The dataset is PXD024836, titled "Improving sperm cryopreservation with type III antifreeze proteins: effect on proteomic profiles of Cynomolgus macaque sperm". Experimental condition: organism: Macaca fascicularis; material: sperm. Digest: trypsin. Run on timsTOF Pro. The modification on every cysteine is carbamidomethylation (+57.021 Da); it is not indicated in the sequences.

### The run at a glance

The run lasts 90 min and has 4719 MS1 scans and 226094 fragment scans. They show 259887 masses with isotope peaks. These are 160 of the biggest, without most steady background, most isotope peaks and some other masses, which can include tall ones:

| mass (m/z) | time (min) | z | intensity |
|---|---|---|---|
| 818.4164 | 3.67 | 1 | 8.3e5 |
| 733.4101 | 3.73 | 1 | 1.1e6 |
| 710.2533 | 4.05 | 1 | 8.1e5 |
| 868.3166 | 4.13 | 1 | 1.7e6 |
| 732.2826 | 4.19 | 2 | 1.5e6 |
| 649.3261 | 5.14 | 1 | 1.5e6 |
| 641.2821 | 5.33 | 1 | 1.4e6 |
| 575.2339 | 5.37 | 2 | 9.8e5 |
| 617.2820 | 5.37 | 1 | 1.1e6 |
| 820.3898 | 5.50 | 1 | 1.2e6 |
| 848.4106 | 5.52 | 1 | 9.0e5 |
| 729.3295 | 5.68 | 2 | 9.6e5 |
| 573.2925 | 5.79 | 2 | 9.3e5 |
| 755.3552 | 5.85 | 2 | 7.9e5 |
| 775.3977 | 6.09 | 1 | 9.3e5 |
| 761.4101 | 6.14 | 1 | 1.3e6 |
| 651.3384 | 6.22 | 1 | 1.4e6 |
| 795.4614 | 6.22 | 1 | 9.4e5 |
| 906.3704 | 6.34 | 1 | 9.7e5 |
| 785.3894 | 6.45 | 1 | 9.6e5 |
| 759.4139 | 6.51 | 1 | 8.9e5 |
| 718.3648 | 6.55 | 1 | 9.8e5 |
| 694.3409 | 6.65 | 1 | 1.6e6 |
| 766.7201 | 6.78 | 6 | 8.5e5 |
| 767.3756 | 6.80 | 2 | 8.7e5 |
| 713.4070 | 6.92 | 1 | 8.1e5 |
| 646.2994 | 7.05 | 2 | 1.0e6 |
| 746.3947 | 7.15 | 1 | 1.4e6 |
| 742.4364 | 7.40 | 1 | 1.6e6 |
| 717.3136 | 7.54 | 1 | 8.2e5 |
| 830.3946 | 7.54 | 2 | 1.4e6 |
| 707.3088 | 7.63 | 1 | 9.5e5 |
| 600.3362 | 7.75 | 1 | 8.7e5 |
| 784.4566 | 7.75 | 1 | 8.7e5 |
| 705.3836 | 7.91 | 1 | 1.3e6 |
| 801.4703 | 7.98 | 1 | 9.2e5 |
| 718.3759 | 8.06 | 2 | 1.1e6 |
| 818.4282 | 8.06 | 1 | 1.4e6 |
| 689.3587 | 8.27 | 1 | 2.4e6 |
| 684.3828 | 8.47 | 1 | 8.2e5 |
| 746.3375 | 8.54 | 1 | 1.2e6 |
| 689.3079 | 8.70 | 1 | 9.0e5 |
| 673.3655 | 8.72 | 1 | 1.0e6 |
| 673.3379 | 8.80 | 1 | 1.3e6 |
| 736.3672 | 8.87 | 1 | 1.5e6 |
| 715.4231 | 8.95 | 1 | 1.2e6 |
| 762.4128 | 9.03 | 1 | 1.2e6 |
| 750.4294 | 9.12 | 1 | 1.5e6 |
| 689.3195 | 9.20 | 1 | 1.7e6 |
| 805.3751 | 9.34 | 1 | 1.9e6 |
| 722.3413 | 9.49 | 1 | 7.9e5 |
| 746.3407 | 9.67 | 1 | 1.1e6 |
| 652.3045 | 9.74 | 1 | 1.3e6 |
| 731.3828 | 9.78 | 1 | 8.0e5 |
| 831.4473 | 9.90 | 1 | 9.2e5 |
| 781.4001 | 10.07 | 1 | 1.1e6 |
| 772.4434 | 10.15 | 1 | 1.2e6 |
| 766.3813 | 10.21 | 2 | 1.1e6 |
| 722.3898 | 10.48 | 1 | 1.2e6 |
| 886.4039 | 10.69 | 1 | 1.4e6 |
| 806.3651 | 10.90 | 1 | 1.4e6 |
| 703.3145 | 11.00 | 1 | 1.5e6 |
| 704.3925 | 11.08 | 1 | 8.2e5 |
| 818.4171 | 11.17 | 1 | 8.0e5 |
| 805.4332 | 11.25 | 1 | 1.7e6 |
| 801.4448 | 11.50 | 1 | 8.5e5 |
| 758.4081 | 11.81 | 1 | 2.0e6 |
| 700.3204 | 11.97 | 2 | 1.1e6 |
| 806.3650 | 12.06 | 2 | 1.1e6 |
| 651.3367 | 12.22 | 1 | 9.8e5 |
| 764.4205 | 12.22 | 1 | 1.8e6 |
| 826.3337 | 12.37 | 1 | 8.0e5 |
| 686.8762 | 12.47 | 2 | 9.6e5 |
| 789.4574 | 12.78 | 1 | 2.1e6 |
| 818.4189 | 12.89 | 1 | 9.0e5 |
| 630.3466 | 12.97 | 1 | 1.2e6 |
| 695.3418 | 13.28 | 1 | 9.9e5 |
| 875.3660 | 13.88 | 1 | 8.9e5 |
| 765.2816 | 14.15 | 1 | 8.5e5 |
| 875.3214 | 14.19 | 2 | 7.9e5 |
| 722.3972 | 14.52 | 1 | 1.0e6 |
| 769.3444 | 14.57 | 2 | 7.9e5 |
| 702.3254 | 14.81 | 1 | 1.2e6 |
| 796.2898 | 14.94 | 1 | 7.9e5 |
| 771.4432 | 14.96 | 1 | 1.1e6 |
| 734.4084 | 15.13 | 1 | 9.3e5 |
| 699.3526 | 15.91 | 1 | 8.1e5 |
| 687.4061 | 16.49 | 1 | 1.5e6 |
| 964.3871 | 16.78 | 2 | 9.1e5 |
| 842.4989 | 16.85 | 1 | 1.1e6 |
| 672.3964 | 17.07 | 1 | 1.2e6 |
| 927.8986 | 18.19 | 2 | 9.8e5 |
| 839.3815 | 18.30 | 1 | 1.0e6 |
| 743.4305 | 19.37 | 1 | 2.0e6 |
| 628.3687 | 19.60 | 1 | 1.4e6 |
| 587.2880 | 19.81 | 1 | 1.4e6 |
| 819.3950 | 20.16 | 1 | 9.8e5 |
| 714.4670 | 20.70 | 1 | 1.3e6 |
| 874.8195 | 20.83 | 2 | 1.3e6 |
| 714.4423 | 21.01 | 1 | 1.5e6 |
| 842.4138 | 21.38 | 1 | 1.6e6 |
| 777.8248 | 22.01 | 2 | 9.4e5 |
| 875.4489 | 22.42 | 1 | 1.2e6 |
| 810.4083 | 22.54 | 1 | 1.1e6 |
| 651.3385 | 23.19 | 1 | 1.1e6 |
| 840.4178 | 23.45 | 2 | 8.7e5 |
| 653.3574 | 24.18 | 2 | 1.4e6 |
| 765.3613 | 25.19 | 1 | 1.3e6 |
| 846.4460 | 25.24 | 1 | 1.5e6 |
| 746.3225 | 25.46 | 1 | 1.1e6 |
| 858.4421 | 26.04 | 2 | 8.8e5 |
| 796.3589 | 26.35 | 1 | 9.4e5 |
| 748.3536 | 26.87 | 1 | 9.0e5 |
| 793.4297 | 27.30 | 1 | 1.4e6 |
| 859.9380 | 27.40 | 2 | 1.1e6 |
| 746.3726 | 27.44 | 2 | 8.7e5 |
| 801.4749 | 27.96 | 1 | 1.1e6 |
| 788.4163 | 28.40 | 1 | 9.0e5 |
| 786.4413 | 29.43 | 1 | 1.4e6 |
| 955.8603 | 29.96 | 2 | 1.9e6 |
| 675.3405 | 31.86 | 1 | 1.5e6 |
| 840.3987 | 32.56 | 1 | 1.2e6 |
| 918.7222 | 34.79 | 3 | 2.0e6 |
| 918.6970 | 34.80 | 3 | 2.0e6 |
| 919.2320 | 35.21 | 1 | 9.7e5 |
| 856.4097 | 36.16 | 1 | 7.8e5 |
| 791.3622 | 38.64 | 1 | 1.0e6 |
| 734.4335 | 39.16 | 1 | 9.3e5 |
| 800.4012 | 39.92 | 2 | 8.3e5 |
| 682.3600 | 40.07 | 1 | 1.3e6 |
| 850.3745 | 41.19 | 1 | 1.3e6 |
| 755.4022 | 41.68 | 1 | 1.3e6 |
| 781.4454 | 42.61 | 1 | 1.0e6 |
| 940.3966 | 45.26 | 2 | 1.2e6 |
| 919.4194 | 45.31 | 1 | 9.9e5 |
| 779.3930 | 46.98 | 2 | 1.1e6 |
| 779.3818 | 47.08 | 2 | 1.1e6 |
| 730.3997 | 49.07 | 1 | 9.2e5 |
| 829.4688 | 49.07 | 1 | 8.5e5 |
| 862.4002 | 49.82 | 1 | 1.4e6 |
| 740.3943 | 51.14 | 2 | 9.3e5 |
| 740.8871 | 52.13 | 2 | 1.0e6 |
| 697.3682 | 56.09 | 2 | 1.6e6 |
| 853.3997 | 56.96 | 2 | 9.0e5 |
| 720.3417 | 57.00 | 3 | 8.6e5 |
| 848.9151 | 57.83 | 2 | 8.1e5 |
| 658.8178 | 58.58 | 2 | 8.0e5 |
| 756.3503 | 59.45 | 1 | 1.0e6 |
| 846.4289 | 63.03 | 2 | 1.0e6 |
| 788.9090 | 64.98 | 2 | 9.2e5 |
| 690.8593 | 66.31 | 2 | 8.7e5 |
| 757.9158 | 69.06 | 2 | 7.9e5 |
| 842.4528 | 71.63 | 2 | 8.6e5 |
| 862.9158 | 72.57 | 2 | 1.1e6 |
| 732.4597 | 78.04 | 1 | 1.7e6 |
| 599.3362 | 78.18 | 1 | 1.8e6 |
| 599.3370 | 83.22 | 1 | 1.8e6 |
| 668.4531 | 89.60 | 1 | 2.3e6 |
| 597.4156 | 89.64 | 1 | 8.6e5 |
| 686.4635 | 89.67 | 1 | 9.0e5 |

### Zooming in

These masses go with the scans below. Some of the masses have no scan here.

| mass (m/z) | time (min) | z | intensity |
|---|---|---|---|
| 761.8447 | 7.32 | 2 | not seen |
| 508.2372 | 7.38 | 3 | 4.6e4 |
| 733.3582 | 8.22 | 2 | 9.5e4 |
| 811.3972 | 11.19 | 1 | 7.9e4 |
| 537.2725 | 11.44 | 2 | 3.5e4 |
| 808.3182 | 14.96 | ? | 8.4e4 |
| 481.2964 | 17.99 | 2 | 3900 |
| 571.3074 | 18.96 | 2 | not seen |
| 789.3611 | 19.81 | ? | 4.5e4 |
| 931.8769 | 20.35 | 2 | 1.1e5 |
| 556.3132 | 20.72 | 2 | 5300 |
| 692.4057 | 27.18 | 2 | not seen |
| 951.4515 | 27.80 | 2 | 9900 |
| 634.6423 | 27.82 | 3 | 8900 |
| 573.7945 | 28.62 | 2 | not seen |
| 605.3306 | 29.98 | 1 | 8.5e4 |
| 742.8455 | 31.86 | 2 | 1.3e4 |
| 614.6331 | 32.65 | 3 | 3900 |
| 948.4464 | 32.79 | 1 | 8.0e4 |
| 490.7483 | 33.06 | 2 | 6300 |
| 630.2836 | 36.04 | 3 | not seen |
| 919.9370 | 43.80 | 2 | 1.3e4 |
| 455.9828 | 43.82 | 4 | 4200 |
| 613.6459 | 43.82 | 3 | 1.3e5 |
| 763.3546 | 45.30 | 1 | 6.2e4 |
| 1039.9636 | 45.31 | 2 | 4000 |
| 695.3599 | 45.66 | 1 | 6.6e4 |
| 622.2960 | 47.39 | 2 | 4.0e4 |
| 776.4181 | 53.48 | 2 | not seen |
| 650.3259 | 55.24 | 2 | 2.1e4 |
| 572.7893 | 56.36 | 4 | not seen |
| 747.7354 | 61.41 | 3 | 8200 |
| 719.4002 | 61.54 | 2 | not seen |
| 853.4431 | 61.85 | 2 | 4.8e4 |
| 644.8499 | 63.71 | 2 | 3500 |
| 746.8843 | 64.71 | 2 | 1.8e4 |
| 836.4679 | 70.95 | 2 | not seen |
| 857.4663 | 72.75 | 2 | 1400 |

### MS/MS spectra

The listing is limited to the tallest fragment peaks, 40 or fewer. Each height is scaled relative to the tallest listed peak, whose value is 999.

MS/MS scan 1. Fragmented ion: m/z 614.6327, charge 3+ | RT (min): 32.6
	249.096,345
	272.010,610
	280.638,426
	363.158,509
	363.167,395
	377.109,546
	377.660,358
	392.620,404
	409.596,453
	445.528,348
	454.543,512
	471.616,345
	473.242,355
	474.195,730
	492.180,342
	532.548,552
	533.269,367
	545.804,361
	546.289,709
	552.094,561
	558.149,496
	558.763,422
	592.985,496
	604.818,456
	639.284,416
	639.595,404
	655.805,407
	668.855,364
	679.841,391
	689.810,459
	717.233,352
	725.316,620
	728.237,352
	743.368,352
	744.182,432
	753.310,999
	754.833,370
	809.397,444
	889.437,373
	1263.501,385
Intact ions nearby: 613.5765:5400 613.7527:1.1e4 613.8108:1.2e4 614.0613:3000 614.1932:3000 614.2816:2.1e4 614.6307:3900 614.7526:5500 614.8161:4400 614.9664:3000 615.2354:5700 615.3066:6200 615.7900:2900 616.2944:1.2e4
Peaks accounted for: no ion series assigned
Peptide candidates: no confident match

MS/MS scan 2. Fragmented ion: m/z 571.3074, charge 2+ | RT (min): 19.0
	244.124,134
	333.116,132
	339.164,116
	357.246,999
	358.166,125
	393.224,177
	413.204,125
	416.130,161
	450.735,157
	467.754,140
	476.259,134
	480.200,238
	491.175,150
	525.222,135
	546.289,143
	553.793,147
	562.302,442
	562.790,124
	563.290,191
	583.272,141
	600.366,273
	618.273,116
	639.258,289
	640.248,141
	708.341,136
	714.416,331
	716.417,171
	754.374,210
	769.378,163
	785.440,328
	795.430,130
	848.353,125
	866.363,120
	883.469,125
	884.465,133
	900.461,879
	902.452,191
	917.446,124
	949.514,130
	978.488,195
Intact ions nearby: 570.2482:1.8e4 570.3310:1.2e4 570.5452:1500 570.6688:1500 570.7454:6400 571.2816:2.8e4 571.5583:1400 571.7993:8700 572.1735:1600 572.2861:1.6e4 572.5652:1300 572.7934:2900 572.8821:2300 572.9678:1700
Peaks accounted for:
357.246 → y3
900.461 → y8
562.302 → precursor-18(2+)
714.416 → y6
785.440 → y7
639.258 → b6-18
600.366 → y5
978.488 → b9-17
393.224 → y7(2+)
450.735 → y8(2+)
640.248 → b6-17
525.222 → b5-17
244.124 → internal DK
358.166 → internal NDK
562.790 → precursor-17(2+)
339.164 → b3-18
Peptide candidates:
1. QLDANDKPLK (confidence 99%)

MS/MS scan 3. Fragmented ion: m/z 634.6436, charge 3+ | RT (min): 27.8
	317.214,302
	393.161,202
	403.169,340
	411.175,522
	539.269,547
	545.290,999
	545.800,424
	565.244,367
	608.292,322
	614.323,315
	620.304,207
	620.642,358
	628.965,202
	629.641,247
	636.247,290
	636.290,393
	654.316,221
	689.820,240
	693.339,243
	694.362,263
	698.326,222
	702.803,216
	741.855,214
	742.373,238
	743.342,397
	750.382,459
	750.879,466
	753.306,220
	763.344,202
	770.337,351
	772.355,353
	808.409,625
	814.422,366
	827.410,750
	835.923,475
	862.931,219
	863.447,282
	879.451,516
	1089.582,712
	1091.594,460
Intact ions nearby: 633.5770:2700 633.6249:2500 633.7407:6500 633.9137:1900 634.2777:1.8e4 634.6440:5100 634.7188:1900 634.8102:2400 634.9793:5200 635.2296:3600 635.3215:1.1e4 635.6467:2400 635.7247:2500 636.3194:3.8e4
Peaks accounted for:
545.290 → y10(2+)
827.410 → y14-17(2+)
1089.582 → y10
808.409 → y7
411.175 → internal CLH
879.451 → y8
835.923 → y14(2+)
750.879 → y13(2+) iso1
750.382 → y13(2+)
403.169 → b3
317.214 → y3
694.362 → y6
862.931 → y15-17(2+)
741.855 → y13-17(2+)
628.965 → precursor-17(3+)
Peptide candidates:
1. CAK(carb)CLHPLANETFVAK (confidence 40%)
2. something else (confidence 60%)

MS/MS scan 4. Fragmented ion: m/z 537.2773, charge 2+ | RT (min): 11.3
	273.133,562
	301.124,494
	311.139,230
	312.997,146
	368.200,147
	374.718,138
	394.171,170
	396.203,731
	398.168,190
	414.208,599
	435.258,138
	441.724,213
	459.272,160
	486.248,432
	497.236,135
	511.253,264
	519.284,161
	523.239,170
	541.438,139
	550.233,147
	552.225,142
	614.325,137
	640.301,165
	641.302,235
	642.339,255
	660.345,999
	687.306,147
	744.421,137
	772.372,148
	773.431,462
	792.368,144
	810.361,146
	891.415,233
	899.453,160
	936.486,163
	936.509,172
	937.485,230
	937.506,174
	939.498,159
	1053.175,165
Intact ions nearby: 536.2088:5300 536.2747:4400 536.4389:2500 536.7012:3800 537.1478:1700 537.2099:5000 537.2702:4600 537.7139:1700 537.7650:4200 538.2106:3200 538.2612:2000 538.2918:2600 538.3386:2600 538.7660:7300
Peaks accounted for:
660.345 → y6
396.203 → b3-18
414.208 → b3
273.133 → a2
301.124 → b2
773.431 → y7
511.253 → b4
642.339 → y6-18
937.506 → y8 iso1
936.509 → y8
640.301 → b5
810.361 → b7-18
Peptide candidates:
1. HYLPETSVK (confidence 98%)

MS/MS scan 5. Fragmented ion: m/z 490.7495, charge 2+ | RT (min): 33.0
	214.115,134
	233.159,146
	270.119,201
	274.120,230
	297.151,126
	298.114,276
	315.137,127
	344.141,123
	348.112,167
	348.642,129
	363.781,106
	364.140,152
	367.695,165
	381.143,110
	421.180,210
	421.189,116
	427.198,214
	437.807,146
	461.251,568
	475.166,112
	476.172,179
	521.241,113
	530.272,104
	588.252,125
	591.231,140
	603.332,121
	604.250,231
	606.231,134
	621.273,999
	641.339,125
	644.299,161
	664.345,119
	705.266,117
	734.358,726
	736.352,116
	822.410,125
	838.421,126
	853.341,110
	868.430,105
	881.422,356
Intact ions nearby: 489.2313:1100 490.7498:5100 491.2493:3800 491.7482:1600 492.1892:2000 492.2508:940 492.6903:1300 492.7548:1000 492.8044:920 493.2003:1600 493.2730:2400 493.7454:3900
Peaks accounted for:
621.273 → y4
734.358 → y5
461.251 → y3
881.422 → y6
604.250 → y4-17
421.189 → internal FLC
Peptide candidates:
1. VFLCWQK (confidence 90%)

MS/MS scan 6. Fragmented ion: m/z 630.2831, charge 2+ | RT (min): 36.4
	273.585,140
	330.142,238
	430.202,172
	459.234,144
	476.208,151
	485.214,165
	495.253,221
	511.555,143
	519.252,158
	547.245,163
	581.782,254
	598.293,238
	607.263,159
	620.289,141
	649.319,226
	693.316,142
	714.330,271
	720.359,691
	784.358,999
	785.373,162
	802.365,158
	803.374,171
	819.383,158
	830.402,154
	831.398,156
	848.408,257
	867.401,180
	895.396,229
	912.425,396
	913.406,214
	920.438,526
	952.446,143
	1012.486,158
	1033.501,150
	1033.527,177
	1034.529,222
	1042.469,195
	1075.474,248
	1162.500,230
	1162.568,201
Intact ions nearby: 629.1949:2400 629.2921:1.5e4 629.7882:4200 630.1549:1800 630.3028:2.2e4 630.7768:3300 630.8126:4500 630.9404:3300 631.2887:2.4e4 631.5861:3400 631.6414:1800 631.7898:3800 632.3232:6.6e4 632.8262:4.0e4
Peaks accounted for:
784.358 → y6
720.359 → y6-64
912.425 → y7
1075.474 → y8
330.142 → b3-18
1162.500 → y9
895.396 → y7-17
649.319 → y5-64
485.214 → y3
547.245 → b5
519.252 → a5
476.208 → b4
Peptide candidates:
1. PSYQAVEYM(ox)R (confidence 99%)

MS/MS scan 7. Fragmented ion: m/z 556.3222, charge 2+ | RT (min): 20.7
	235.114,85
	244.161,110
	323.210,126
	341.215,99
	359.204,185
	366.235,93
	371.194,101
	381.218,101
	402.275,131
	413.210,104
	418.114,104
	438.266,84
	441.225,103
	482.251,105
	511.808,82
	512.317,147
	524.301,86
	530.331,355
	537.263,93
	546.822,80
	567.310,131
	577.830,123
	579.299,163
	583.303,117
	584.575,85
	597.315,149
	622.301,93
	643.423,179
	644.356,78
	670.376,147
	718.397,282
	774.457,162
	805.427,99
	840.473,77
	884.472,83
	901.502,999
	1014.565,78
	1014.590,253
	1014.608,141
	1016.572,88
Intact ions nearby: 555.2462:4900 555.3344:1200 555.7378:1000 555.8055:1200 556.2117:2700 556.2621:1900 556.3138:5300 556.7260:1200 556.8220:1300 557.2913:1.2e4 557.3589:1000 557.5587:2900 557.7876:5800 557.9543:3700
Peaks accounted for:
901.502 → y7
530.331 → y4
1014.590 → y8
643.423 → y5
402.275 → y3
884.472 → y7-17
Peptide candidates:
1. PIEELQKVR (confidence 99%)

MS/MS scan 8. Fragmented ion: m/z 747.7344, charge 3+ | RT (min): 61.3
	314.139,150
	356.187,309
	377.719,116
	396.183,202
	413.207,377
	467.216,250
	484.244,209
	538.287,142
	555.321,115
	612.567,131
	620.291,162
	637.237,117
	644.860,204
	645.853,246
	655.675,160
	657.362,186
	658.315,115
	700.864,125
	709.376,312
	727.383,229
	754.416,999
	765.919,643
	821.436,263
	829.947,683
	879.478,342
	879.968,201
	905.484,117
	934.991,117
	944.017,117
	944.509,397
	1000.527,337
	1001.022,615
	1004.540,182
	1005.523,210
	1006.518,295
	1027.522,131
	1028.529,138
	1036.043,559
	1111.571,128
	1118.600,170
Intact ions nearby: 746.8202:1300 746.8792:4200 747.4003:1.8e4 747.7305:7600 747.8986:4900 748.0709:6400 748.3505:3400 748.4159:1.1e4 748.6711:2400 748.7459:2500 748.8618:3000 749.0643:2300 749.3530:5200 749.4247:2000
Peaks accounted for:
754.416 → y6
829.947 → y14(2+)
765.919 → y13(2+)
1001.022 → y17(2+) iso1
1036.043 → y18(2+)
413.207 → internal VANQ
879.478 → y15(2+)
1000.527 → y17(2+)
709.376 → y12(2+)
356.187 → b4
821.436 → y14-17(2+)
467.216 → b5-17
1005.523 → y8
484.244 → b5
644.860 → y11(2+)
657.362 → y5
1118.600 → y9
1027.522 → y18-17(2+)
700.864 → y12-17(2+)
934.991 → y16-17(2+)
377.719 → y6(2+)
Peptide candidates:
1. AVANQVQIEGLINHPPWNLK (confidence 99%)

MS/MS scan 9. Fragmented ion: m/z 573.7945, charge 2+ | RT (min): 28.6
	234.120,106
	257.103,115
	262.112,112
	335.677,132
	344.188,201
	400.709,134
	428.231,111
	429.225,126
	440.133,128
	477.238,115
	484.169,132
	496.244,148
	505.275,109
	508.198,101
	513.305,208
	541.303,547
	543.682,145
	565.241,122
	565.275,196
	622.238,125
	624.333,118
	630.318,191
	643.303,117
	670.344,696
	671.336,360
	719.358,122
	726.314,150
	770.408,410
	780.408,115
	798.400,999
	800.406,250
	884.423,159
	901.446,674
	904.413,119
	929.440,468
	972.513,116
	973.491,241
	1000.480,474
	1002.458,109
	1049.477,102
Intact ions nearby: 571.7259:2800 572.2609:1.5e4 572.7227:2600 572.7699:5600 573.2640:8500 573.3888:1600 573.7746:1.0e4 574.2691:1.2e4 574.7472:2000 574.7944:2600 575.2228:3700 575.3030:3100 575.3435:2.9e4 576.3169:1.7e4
Peaks accounted for:
798.400 → b7
670.344 → b6
901.446 → a8
541.303 → b5
1000.480 → b9
929.440 → b8
770.408 → a7
513.305 → a5
565.275 → precursor-17(2+)
335.677 → b6(2+)
719.358 → y6
477.238 → y4
Peptide candidates:
1. RPSSLEQMAK (confidence 99%)

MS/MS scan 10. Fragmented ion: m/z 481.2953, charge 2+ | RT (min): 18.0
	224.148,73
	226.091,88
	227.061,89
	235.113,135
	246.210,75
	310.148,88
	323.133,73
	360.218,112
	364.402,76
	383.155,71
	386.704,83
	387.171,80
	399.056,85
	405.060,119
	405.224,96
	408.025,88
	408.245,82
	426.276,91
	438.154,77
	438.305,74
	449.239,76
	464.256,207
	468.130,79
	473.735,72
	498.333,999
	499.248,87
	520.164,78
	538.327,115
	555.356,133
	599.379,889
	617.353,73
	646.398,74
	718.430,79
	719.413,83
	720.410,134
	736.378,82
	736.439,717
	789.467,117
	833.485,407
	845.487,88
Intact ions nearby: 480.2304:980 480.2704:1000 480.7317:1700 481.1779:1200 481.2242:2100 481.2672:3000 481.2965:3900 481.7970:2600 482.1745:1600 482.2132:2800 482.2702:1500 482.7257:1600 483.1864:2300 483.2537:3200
Peaks accounted for:
498.333 → y4
599.379 → y5
736.439 → y6
833.485 → y7
464.256 → b4
719.413 → y6-17
408.245 → y7-18(2+)
718.430 → y6-18
Peptide candidates:
1. KPHTPLIR (confidence 99%)

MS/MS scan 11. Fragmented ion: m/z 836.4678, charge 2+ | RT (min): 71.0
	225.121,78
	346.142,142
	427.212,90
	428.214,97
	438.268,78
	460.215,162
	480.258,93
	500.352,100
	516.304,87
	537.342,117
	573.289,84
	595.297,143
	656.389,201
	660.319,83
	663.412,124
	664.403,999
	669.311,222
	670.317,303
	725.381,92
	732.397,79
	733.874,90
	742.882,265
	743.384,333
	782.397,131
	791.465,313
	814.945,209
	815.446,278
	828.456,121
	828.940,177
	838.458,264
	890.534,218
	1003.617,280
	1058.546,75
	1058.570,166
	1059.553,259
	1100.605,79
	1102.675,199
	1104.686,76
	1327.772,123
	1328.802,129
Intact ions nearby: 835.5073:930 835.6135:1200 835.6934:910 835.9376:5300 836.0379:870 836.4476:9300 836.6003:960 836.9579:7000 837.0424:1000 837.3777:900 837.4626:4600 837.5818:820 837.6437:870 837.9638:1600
Peaks accounted for:
664.403 → y11(2+)
791.465 → y6
1003.617 → y8
669.311 → b7
890.534 → y7
1102.675 → y9
782.397 → b8
663.412 → y5
1327.772 → y11
500.352 → y4
438.268 → internal PQVL
Peptide candidates:
1. SGAEPQVLVQYLVLR (confidence 90%)

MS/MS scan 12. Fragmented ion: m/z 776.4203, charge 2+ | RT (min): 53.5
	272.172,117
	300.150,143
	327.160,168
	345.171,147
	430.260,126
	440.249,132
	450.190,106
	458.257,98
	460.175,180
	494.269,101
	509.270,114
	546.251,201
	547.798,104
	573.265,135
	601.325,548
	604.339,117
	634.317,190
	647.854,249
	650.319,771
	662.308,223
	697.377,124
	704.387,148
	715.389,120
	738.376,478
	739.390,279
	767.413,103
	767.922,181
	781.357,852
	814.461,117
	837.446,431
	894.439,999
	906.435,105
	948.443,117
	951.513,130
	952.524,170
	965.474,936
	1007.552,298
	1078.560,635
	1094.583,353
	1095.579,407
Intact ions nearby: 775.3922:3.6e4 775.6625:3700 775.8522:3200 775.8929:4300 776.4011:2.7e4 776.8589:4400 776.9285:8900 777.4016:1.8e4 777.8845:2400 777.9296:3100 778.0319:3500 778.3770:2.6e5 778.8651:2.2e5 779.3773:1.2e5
Peaks accounted for:
601.325 → y5
738.376 → y6
837.446 → y7
1095.579 → y10 iso1
1094.583 → y10
1007.552 → y9
647.854 → y12(2+)
327.160 → b4-18
704.387 → y13(2+)
345.171 → b4
440.249 → b5-18
951.513 → b10
430.260 → a5
697.377 → b8-18
715.389 → b8
604.339 → y11(2+)
814.461 → b9
547.798 → y10(2+)
767.413 → precursor-18(2+)
458.257 → b5
Peptide candidates:
1. SGLSLSGIVHPELSR (confidence 50%)
2. SGLSLSGLVHPELSR (confidence 50%)

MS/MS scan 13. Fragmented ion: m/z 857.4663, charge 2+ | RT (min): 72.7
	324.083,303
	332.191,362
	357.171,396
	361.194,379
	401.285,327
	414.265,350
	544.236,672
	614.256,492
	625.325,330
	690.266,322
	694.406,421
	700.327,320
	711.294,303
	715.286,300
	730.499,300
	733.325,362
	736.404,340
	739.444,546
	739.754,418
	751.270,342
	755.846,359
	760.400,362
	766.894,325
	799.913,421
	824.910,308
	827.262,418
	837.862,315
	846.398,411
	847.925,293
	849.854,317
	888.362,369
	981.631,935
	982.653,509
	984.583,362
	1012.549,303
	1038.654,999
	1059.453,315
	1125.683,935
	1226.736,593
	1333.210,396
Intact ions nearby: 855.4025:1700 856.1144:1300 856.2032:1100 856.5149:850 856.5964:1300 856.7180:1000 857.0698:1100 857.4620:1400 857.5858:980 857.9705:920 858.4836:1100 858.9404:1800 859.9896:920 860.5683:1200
Peaks accounted for:
1038.654 → y10
981.631 → y9
1125.683 → y11
1226.736 → y12
357.171 → b3
736.404 → y14(2+)
401.285 → y3
715.286 → b7-18
Peptide candidates:
1. IENMTSGPSLALVLLR (confidence 90%)

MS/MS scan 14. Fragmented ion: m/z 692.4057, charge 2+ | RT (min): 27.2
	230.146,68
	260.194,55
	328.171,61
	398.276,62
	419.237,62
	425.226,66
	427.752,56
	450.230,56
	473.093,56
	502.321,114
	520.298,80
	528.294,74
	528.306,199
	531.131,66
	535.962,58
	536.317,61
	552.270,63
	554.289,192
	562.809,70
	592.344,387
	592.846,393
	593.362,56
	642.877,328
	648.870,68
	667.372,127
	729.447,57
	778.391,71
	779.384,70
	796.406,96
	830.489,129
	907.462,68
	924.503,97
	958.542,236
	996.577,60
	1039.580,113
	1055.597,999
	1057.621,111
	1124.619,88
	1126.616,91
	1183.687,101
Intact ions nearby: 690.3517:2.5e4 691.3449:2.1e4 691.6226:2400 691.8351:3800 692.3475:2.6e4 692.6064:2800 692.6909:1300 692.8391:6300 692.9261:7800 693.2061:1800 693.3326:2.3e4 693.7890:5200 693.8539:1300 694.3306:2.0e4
Peaks accounted for:
1055.597 → y9
592.846 → y10(2+) iso1
592.344 → y10(2+)
642.877 → y11(2+)
958.542 → y8
528.306 → y9(2+)
554.289 → b10-17(2+)
830.489 → y7
667.372 → internal PQTNLL
502.321 → y4
1183.687 → y10
1124.619 → b10
562.809 → b10(2+)
230.146 → internal TK
536.317 → b5-18
729.447 → y6
260.194 → y2
Peptide candidates:
1. VTKPQTNLLELK (confidence 99%)

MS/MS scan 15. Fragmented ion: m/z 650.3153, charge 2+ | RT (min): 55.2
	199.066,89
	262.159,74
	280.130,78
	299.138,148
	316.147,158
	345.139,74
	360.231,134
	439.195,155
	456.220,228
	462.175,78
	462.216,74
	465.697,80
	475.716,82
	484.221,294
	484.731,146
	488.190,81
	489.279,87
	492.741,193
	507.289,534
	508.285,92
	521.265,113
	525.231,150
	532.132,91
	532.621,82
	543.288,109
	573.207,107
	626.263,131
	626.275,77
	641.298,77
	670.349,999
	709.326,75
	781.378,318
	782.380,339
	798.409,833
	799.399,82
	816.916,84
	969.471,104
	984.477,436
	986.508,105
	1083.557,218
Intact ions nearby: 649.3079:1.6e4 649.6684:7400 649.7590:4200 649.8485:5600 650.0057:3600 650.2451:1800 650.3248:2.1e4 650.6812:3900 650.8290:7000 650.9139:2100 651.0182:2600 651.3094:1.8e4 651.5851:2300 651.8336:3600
Peaks accounted for:
670.349 → y5
798.409 → y6
507.289 → y4
984.477 → y7
781.378 → y6-17
484.221 → b4-18
1083.557 → y8
492.741 → y7(2+)
316.147 → b3
439.195 → internal QYF
489.279 → y4-18
Peptide candidates:
1. ESVWQYFVNK (confidence 99%)

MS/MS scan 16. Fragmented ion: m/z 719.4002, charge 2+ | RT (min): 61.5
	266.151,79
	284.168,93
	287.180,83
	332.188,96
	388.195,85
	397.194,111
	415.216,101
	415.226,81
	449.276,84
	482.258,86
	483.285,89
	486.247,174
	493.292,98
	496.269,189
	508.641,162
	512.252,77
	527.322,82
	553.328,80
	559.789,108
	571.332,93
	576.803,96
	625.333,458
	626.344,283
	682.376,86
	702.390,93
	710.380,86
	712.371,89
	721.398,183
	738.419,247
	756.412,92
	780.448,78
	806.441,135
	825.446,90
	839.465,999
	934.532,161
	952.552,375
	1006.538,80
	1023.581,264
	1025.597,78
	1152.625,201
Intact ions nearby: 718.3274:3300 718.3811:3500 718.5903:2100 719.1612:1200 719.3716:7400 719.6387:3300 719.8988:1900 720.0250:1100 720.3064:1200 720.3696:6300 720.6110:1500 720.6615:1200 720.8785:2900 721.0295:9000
Peaks accounted for:
839.465 → y7
625.333 → y5
952.552 → y8
626.344 → y11(2+)
1023.581 → y9
738.419 → y6
1152.625 → y10
721.398 → y6-17
486.247 → b5
934.532 → y8-18
415.216 → b4
284.168 → y2
682.376 → b7-18
512.252 → y4
Peptide candidates:
1. SVVEALTLLNNHK (confidence 99%)

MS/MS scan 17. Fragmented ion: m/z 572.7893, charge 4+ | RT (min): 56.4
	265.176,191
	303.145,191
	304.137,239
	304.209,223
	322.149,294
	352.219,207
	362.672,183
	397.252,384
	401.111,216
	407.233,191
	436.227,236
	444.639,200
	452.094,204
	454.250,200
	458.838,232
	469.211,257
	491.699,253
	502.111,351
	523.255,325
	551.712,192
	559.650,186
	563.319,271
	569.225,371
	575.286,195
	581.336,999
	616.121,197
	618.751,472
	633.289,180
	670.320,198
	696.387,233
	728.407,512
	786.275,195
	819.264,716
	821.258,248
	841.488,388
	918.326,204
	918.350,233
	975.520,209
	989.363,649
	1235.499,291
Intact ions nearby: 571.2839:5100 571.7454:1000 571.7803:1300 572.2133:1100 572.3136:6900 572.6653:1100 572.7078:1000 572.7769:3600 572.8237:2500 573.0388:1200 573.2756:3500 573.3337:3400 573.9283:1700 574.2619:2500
Peaks accounted for:
581.336 → y5
728.407 → y6
841.488 → y7
397.252 → y3
322.149 → internal PSH
1235.499 → b10
563.319 → y5-18
304.137 → internal PSH-18
Peptide candidates:
1. VFAVDQHCYDVLIFPSHLK (confidence 90%)

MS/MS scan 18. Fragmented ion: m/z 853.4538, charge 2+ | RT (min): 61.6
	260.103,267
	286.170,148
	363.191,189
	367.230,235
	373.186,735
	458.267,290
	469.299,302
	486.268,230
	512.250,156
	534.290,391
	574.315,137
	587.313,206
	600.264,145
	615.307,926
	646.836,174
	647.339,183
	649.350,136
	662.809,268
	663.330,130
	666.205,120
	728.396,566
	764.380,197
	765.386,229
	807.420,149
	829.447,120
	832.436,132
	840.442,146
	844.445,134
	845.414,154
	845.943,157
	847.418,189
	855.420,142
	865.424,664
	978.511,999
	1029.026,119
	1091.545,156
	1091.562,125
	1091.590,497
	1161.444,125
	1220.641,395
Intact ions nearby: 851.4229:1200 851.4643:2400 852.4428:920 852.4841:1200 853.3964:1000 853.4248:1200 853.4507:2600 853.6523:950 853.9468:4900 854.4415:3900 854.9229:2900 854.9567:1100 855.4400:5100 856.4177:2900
Peaks accounted for:
978.511 → y8
615.307 → b5
373.186 → b3
865.424 → y7
728.396 → b6
1091.590 → y9
1220.641 → y10
534.290 → y4
469.299 → internal LLEI
260.103 → b2
486.268 → b4
587.313 → a5
764.380 → y6
363.191 → y3
847.418 → y7-18
844.445 → precursor-18(2+)
663.330 → y5
Peptide candidates:
1. MQLLEIITTEK(carb)TSR (confidence 90%)

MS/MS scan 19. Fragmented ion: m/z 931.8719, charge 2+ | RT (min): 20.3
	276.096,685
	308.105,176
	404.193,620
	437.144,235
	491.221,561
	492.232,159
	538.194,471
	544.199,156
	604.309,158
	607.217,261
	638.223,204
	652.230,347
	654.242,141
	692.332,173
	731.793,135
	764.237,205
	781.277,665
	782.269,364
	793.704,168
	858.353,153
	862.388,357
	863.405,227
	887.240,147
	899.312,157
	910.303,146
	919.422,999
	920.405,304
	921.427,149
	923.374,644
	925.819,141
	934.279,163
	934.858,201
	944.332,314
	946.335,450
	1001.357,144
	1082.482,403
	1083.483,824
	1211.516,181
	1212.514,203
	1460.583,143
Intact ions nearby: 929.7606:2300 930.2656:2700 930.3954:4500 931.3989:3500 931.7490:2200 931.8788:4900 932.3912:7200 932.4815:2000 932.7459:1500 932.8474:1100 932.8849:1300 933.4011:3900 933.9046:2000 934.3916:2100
Peaks accounted for:
919.422 → y9
276.096 → y2
781.277 → b6
923.374 → precursor-17(2+)
404.193 → y3
491.221 → y4
538.194 → b4
1082.482 → y10
862.388 → y8
652.230 → b5
944.332 → b7
437.144 → b3
764.237 → b6-17
1212.514 → y11 iso1
1211.516 → y11
308.105 → b2
604.309 → y5
858.353 → y15(2+)
1001.357 → b8
Peptide candidates:
1. FCETNEYGGNSLSKPC (confidence 99%)

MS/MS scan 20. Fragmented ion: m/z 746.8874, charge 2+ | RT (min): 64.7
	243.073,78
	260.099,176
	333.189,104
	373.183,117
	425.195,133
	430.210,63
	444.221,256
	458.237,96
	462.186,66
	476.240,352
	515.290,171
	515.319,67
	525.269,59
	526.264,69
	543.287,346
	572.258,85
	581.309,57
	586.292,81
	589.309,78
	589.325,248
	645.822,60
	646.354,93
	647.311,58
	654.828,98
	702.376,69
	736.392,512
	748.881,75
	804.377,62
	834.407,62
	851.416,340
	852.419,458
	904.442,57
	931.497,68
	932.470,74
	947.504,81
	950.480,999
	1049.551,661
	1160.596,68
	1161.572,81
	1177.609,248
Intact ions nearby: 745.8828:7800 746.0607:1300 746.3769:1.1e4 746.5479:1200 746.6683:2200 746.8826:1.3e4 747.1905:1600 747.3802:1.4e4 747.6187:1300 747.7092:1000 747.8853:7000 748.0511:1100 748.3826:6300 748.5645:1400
Peaks accounted for:
950.480 → y8
1049.551 → y9
736.392 → y6
476.240 → y4
543.287 → b5
851.416 → y7
444.221 → b4
589.325 → y5
1177.609 → y10
373.183 → internal LMQ
654.828 → y11(2+)
458.237 → internal MQVV
589.309 → y10(2+)
932.470 → y8-18
526.264 → b5-17
1160.596 → y10-17
645.822 → y11-18(2+)
904.442 → b8
Peptide candidates:
1. ALMQVVDFLSQNK (confidence 99%)

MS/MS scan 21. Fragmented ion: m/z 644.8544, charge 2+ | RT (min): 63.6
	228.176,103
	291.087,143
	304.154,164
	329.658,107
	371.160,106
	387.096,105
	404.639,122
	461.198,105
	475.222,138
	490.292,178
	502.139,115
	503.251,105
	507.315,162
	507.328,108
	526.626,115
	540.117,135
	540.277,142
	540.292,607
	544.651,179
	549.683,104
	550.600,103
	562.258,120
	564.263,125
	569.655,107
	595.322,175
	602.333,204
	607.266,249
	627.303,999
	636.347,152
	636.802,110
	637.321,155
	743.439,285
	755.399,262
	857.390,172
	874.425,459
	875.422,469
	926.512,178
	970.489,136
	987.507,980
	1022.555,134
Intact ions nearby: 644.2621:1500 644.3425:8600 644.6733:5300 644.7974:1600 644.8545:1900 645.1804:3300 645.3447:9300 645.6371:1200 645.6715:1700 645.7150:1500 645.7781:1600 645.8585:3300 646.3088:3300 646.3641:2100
Peaks accounted for:
987.507 → b9
875.422 → b8 iso1
874.425 → b8
607.266 → b5
857.390 → b8-17
636.347 → precursor-17(2+)
475.222 → b4-17
970.489 → b9-17
Peptide candidates:
1. KYEADPIGIIGL (confidence 50%)
2. something else (confidence 50%)

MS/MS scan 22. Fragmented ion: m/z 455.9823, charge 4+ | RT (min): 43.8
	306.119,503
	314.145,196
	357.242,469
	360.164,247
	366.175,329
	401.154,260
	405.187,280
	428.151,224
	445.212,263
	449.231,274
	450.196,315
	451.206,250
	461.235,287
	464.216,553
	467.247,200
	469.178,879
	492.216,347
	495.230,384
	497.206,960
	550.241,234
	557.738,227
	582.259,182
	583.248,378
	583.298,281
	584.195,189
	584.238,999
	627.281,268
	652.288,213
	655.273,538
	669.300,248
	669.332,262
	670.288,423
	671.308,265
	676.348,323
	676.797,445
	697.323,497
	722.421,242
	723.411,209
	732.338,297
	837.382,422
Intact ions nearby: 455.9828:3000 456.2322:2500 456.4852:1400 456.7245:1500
Peaks accounted for: no ion series assigned
Peptide candidates: unknown

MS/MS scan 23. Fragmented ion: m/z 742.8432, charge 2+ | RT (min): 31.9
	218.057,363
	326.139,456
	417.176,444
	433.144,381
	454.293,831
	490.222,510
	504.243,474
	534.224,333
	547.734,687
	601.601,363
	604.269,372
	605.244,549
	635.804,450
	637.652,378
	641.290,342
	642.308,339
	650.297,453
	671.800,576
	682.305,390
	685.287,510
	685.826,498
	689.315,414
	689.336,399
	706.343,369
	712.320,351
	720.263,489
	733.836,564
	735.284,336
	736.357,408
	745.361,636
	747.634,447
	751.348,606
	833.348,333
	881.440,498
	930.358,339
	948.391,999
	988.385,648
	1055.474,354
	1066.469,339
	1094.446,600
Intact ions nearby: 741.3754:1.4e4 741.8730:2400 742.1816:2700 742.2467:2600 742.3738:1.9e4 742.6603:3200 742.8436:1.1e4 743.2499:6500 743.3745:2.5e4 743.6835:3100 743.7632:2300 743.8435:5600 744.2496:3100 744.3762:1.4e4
Peaks accounted for:
547.734 → b10(2+)
1094.446 → b10
733.836 → precursor-18(2+)
605.244 → b6
490.222 → internal DINF
685.826 → y11(2+)
720.263 → b7
417.176 → b8(2+)
604.269 → b11(2+)
642.308 → y10(2+)
930.358 → b9-17
833.348 → b8
Peptide candidates:
1. GGSHEHDINFLMK (confidence 99%)

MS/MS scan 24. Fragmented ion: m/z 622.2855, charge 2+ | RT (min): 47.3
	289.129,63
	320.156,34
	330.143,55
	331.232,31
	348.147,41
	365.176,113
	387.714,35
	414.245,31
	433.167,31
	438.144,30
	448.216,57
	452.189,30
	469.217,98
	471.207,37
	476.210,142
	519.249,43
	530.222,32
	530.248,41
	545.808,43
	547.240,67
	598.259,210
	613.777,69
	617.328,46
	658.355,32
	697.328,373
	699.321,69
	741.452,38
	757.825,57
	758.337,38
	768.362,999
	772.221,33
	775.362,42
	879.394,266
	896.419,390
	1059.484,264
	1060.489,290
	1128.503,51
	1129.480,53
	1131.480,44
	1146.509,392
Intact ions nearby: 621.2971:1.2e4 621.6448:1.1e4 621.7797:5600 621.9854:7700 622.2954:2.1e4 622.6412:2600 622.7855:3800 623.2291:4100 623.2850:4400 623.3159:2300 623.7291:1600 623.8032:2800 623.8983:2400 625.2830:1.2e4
Relative to scan 6, this peptide measures about 16.00 Da lighter. The peaks in common include that scan's b4 and b5. Shifted by that mass: that scan's y3 to 469.217, y6 to 768.362, y7 to 896.419, y8 to 1059.484, y9 to 1146.509.
Peaks accounted for:
768.362 → y6
1146.509 → y9
896.419 → y7
697.328 → y5
1060.489 → y8 iso1
879.394 → y7-17
1059.484 → y8
598.259 → y4
476.210 → b4
469.217 → y3
613.777 → precursor-17(2+)
547.240 → b5
289.129 → y2-17
448.216 → a4
330.143 → b3-18
1129.480 → y9-17
1128.503 → y9-18
519.249 → a5
775.362 → b7
530.248 → y8(2+)
348.147 → b3
758.337 → b7-17
320.156 → a3
530.222 → b5-17
452.189 → y3-17
Peptide candidates:
1. PSYQAVEYMR (confidence 99%)

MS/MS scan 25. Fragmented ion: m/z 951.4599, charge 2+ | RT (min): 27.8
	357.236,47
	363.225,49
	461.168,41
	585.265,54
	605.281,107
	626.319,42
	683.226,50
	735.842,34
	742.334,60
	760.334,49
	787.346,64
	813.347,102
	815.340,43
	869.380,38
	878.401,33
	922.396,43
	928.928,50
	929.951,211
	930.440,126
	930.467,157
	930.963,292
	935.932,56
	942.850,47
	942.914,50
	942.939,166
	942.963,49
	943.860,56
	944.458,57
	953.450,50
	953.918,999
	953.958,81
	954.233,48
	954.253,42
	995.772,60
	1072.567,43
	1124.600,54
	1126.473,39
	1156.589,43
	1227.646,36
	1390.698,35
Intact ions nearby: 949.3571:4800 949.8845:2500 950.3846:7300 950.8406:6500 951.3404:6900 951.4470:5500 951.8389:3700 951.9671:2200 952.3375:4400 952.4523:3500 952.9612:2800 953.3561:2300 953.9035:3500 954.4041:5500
Peaks accounted for:
942.963 → precursor-17(2+)
626.319 → y11-18(2+)
Peptide candidates:
1. CAKCLHPLANETFVAK(carb) (confidence 15%)
2. CAK(carb)CLHPLANETFVAK (confidence 15%)
3. (carb)-CAKCLHPLANETFVAK (confidence 5%)
4. something else (confidence 65%)

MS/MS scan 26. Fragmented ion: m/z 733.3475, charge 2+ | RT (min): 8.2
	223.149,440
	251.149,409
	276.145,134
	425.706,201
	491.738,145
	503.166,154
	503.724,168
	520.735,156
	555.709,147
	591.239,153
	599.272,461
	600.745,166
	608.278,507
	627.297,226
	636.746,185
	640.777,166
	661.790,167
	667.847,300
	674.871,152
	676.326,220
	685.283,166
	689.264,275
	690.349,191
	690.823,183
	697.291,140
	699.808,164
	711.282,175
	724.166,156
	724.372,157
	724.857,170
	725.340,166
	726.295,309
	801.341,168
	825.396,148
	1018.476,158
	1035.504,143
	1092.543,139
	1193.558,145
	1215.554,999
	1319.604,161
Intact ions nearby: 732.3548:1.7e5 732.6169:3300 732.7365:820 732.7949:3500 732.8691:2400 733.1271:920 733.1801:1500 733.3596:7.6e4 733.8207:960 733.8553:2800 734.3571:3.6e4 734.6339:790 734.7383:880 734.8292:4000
Peaks accounted for:
1215.554 → y11
608.278 → y11(2+)
599.272 → y11-18(2+)
251.149 → b2
1319.604 → b12
491.738 → b9(2+)
Peptide candidates:
1. HIPGYQQASSSYK (confidence 25%)
2. something else (confidence 75%)

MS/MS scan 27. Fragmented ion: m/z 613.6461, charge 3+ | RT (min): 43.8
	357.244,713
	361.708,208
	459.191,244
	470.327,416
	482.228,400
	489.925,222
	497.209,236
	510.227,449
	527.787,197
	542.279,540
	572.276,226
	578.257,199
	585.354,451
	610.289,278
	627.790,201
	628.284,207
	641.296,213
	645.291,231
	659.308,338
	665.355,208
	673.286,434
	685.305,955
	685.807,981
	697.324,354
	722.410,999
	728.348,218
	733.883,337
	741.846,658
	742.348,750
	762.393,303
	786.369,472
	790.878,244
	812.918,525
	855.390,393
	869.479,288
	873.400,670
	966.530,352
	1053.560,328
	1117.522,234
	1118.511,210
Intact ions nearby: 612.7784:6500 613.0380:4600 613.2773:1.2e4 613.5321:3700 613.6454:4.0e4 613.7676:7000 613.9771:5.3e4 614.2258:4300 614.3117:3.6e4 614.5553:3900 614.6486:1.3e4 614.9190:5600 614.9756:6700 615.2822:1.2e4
Peaks accounted for:
722.410 → y6
685.807 → b12(2+) iso1
685.305 → b12(2+)
742.348 → b13(2+) iso1
357.244 → y3
873.400 → b8
741.846 → b13(2+)
542.279 → y14(3+)
812.918 → y14(2+)
786.369 → b7
585.354 → y5
510.227 → b5
673.286 → b6
470.327 → y4
482.228 → a5
855.390 → b8-18
966.530 → y8
733.883 → y12(2+)
1053.560 → y9
762.393 → y13(2+)
869.479 → y7
610.289 → internal PFHDI
459.191 → internal TGHY
497.209 → internal PFHD
1117.522 → b10
645.291 → a6
665.355 → y11(2+)
361.708 → y6(2+)
627.790 → b11(2+)
Peptide candidates:
1. DVTGHYISPFHDIPLK (confidence 99%)

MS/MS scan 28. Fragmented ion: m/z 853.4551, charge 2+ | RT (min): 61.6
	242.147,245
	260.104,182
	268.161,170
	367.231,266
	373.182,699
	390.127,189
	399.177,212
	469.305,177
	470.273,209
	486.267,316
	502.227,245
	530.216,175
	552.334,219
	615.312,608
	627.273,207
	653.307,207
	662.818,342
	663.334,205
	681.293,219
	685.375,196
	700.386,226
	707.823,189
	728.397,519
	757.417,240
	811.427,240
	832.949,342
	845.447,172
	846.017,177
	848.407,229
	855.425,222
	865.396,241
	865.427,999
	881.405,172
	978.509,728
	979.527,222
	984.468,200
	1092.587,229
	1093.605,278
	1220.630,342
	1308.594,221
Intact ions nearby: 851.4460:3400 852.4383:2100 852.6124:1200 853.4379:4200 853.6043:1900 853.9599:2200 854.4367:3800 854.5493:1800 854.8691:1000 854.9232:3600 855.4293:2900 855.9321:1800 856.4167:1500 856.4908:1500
Peaks accounted for:
865.427 → y7
978.509 → y8
373.182 → b3
615.312 → b5
728.397 → b6
1220.630 → y10
486.267 → b4
848.407 → y7-17
663.334 → y5
260.104 → b2
Peptide candidates:
1. MQLLEIITTEK(carb)TSR (confidence 40%)
2. something else (confidence 60%)

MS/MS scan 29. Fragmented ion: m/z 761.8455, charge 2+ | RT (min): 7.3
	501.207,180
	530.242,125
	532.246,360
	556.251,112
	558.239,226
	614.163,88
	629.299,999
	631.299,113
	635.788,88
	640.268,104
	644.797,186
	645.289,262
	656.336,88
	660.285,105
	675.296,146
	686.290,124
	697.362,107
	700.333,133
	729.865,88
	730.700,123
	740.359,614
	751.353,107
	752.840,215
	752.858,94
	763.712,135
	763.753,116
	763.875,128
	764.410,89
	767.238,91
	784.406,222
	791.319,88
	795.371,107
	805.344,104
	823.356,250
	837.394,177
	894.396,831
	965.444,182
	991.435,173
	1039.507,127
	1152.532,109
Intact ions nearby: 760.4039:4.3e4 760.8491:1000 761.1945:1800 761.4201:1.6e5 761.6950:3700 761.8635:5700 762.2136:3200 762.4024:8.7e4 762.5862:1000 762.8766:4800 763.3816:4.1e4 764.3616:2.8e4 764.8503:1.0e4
Peaks accounted for:
629.299 → y5
894.396 → b7
532.246 → y4
823.356 → b6
558.239 → b4
752.840 → precursor-18(2+)
644.797 → y10(2+)
965.444 → y8
837.394 → y7
991.435 → b8
700.333 → y6
530.242 → a4
686.290 → b5
805.344 → b6-18
Peptide candidates:
1. SFHWQHAPPQCK (confidence 99%)

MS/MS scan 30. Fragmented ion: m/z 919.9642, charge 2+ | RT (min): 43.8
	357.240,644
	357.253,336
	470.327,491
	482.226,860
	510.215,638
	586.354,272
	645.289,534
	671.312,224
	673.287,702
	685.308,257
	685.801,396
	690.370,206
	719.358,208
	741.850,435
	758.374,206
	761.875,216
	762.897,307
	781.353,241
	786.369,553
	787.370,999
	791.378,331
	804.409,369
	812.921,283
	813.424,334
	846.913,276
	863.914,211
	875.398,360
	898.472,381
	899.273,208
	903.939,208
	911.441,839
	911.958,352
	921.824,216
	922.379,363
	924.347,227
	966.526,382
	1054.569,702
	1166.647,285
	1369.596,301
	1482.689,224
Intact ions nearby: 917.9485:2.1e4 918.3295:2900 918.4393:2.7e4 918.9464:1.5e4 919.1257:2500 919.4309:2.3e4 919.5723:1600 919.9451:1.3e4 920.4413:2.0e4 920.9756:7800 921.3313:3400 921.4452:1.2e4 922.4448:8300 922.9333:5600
Same neutral mass as scan 27, in a different charge state and at about the same time. The peaks in common include scan 27's b6, b7, b12(2+), b13(2+), y3, y4, y8 and y14(2+).
Peaks accounted for:
911.441 → precursor-17(2+)
673.287 → b6
786.369 → b7
645.289 → a6
470.327 → y4
741.850 → b13(2+)
966.526 → y8
804.409 → y14-17(2+)
357.253 → y3
813.424 → y14(2+) iso1
1369.596 → b12
1166.647 → y10
812.921 → y14(2+)
846.913 → b15(2+)
685.308 → b12(2+)
1482.689 → b13
758.374 → a7
Peptide candidates:
1. DVTGHYISPFHDIPLK (confidence 90%)

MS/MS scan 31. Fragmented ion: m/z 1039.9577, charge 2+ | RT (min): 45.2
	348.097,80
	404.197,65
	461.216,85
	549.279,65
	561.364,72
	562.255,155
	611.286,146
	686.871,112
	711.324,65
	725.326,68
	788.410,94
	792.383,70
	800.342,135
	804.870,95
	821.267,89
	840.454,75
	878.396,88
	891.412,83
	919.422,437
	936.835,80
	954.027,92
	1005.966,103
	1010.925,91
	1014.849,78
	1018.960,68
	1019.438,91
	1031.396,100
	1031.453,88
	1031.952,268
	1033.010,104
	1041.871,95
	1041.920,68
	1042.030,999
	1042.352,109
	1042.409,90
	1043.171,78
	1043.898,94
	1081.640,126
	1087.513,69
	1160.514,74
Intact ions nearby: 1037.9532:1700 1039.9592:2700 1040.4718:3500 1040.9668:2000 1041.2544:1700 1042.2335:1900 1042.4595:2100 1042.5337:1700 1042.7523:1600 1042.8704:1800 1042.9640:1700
Peaks accounted for:
919.422 → y8
562.255 → y5
611.286 → b5
878.396 → b15-17(2+)
1031.453 → b8
461.216 → y4
1160.514 → b9
725.326 → y6
404.197 → y3
Peptide candidates:
1. (carb)-AQRPDFCLEPPYTGPCK (confidence 30%)
2. something else (confidence 70%)

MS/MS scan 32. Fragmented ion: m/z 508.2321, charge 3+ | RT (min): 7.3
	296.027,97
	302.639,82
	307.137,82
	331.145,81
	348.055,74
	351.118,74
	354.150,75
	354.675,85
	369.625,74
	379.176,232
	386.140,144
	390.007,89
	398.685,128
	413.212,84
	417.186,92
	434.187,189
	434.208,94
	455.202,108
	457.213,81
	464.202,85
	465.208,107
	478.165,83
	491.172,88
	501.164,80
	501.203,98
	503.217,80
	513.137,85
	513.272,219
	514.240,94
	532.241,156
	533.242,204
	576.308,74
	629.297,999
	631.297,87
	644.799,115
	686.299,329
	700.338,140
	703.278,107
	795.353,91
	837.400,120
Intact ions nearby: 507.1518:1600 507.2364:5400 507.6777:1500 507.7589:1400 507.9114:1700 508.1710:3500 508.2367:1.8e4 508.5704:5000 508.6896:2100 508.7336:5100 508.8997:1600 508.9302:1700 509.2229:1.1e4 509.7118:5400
The same neutral mass as scan 29, in a different charge state and at about the same time. The peaks in common include scan 29's b5, y4, y5, y6, y7 and y10(2+).
Peaks accounted for:
629.297 → y5
686.299 → b5
532.241 → y4
700.338 → y6
837.400 → y7
644.799 → y10(2+)
434.208 → internal QHAP
514.240 → y4-18
417.186 → y3-18
307.137 → y2
354.150 → b3-18
Peptide candidates:
1. SFHWQHAPPQCK (confidence 90%)

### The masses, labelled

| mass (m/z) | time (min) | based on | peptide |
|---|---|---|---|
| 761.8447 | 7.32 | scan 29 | SFHWQHAPPQCK |
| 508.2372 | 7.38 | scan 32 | SFHWQHAPPQCK |
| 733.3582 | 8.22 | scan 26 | HIPGYQQASSSYK (only a guess) |
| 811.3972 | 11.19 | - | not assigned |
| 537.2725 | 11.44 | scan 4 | HYLPETSVK |
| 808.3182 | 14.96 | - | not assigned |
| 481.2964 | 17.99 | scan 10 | KPHTPLIR |
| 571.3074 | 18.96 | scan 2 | QLDANDKPLK |
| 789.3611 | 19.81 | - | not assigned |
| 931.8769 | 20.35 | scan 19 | FCETNEYGGNSLSKPC |
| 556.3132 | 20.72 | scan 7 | PIEELQKVR |
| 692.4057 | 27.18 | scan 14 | VTKPQTNLLELK |
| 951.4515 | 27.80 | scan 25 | CAKCLHPLANETFVAK(carb) (only a guess) |
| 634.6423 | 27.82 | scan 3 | CAK(carb)CLHPLANETFVAK (only a guess) |
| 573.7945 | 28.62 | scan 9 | RPSSLEQMAK |
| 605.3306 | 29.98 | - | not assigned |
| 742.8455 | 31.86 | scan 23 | GGSHEHDINFLMK |
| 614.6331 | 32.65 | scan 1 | not assigned |
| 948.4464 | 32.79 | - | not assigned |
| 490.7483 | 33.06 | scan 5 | VFLCWQK |
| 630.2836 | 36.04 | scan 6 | PSYQAVEYM(ox)R |
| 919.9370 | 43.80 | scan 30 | DVTGHYISPFHDIPLK |
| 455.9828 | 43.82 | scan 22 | not assigned |
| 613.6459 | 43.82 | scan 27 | DVTGHYISPFHDIPLK |
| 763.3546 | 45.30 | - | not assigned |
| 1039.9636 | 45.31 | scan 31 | (carb)-AQRPDFCLEPPYTGPCK (only a guess) |
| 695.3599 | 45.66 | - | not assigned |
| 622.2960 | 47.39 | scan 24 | PSYQAVEYMR |
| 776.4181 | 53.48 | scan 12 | SGLSLSGIVHPELSR (I or L uncertain) |
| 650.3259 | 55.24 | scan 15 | ESVWQYFVNK |
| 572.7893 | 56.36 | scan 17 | VFAVDQHCYDVLIFPSHLK |
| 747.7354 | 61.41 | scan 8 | AVANQVQIEGLINHPPWNLK |
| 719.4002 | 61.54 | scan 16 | SVVEALTLLNNHK |
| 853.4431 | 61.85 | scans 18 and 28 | MQLLEIITTEK(carb)TSR |
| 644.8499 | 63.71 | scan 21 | KYEADPIGIIGL (only a guess) |
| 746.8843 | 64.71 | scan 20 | ALMQVVDFLSQNK |
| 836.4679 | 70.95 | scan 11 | SGAEPQVLVQYLVLR |
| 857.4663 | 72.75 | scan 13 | IENMTSGPSLALVLLR |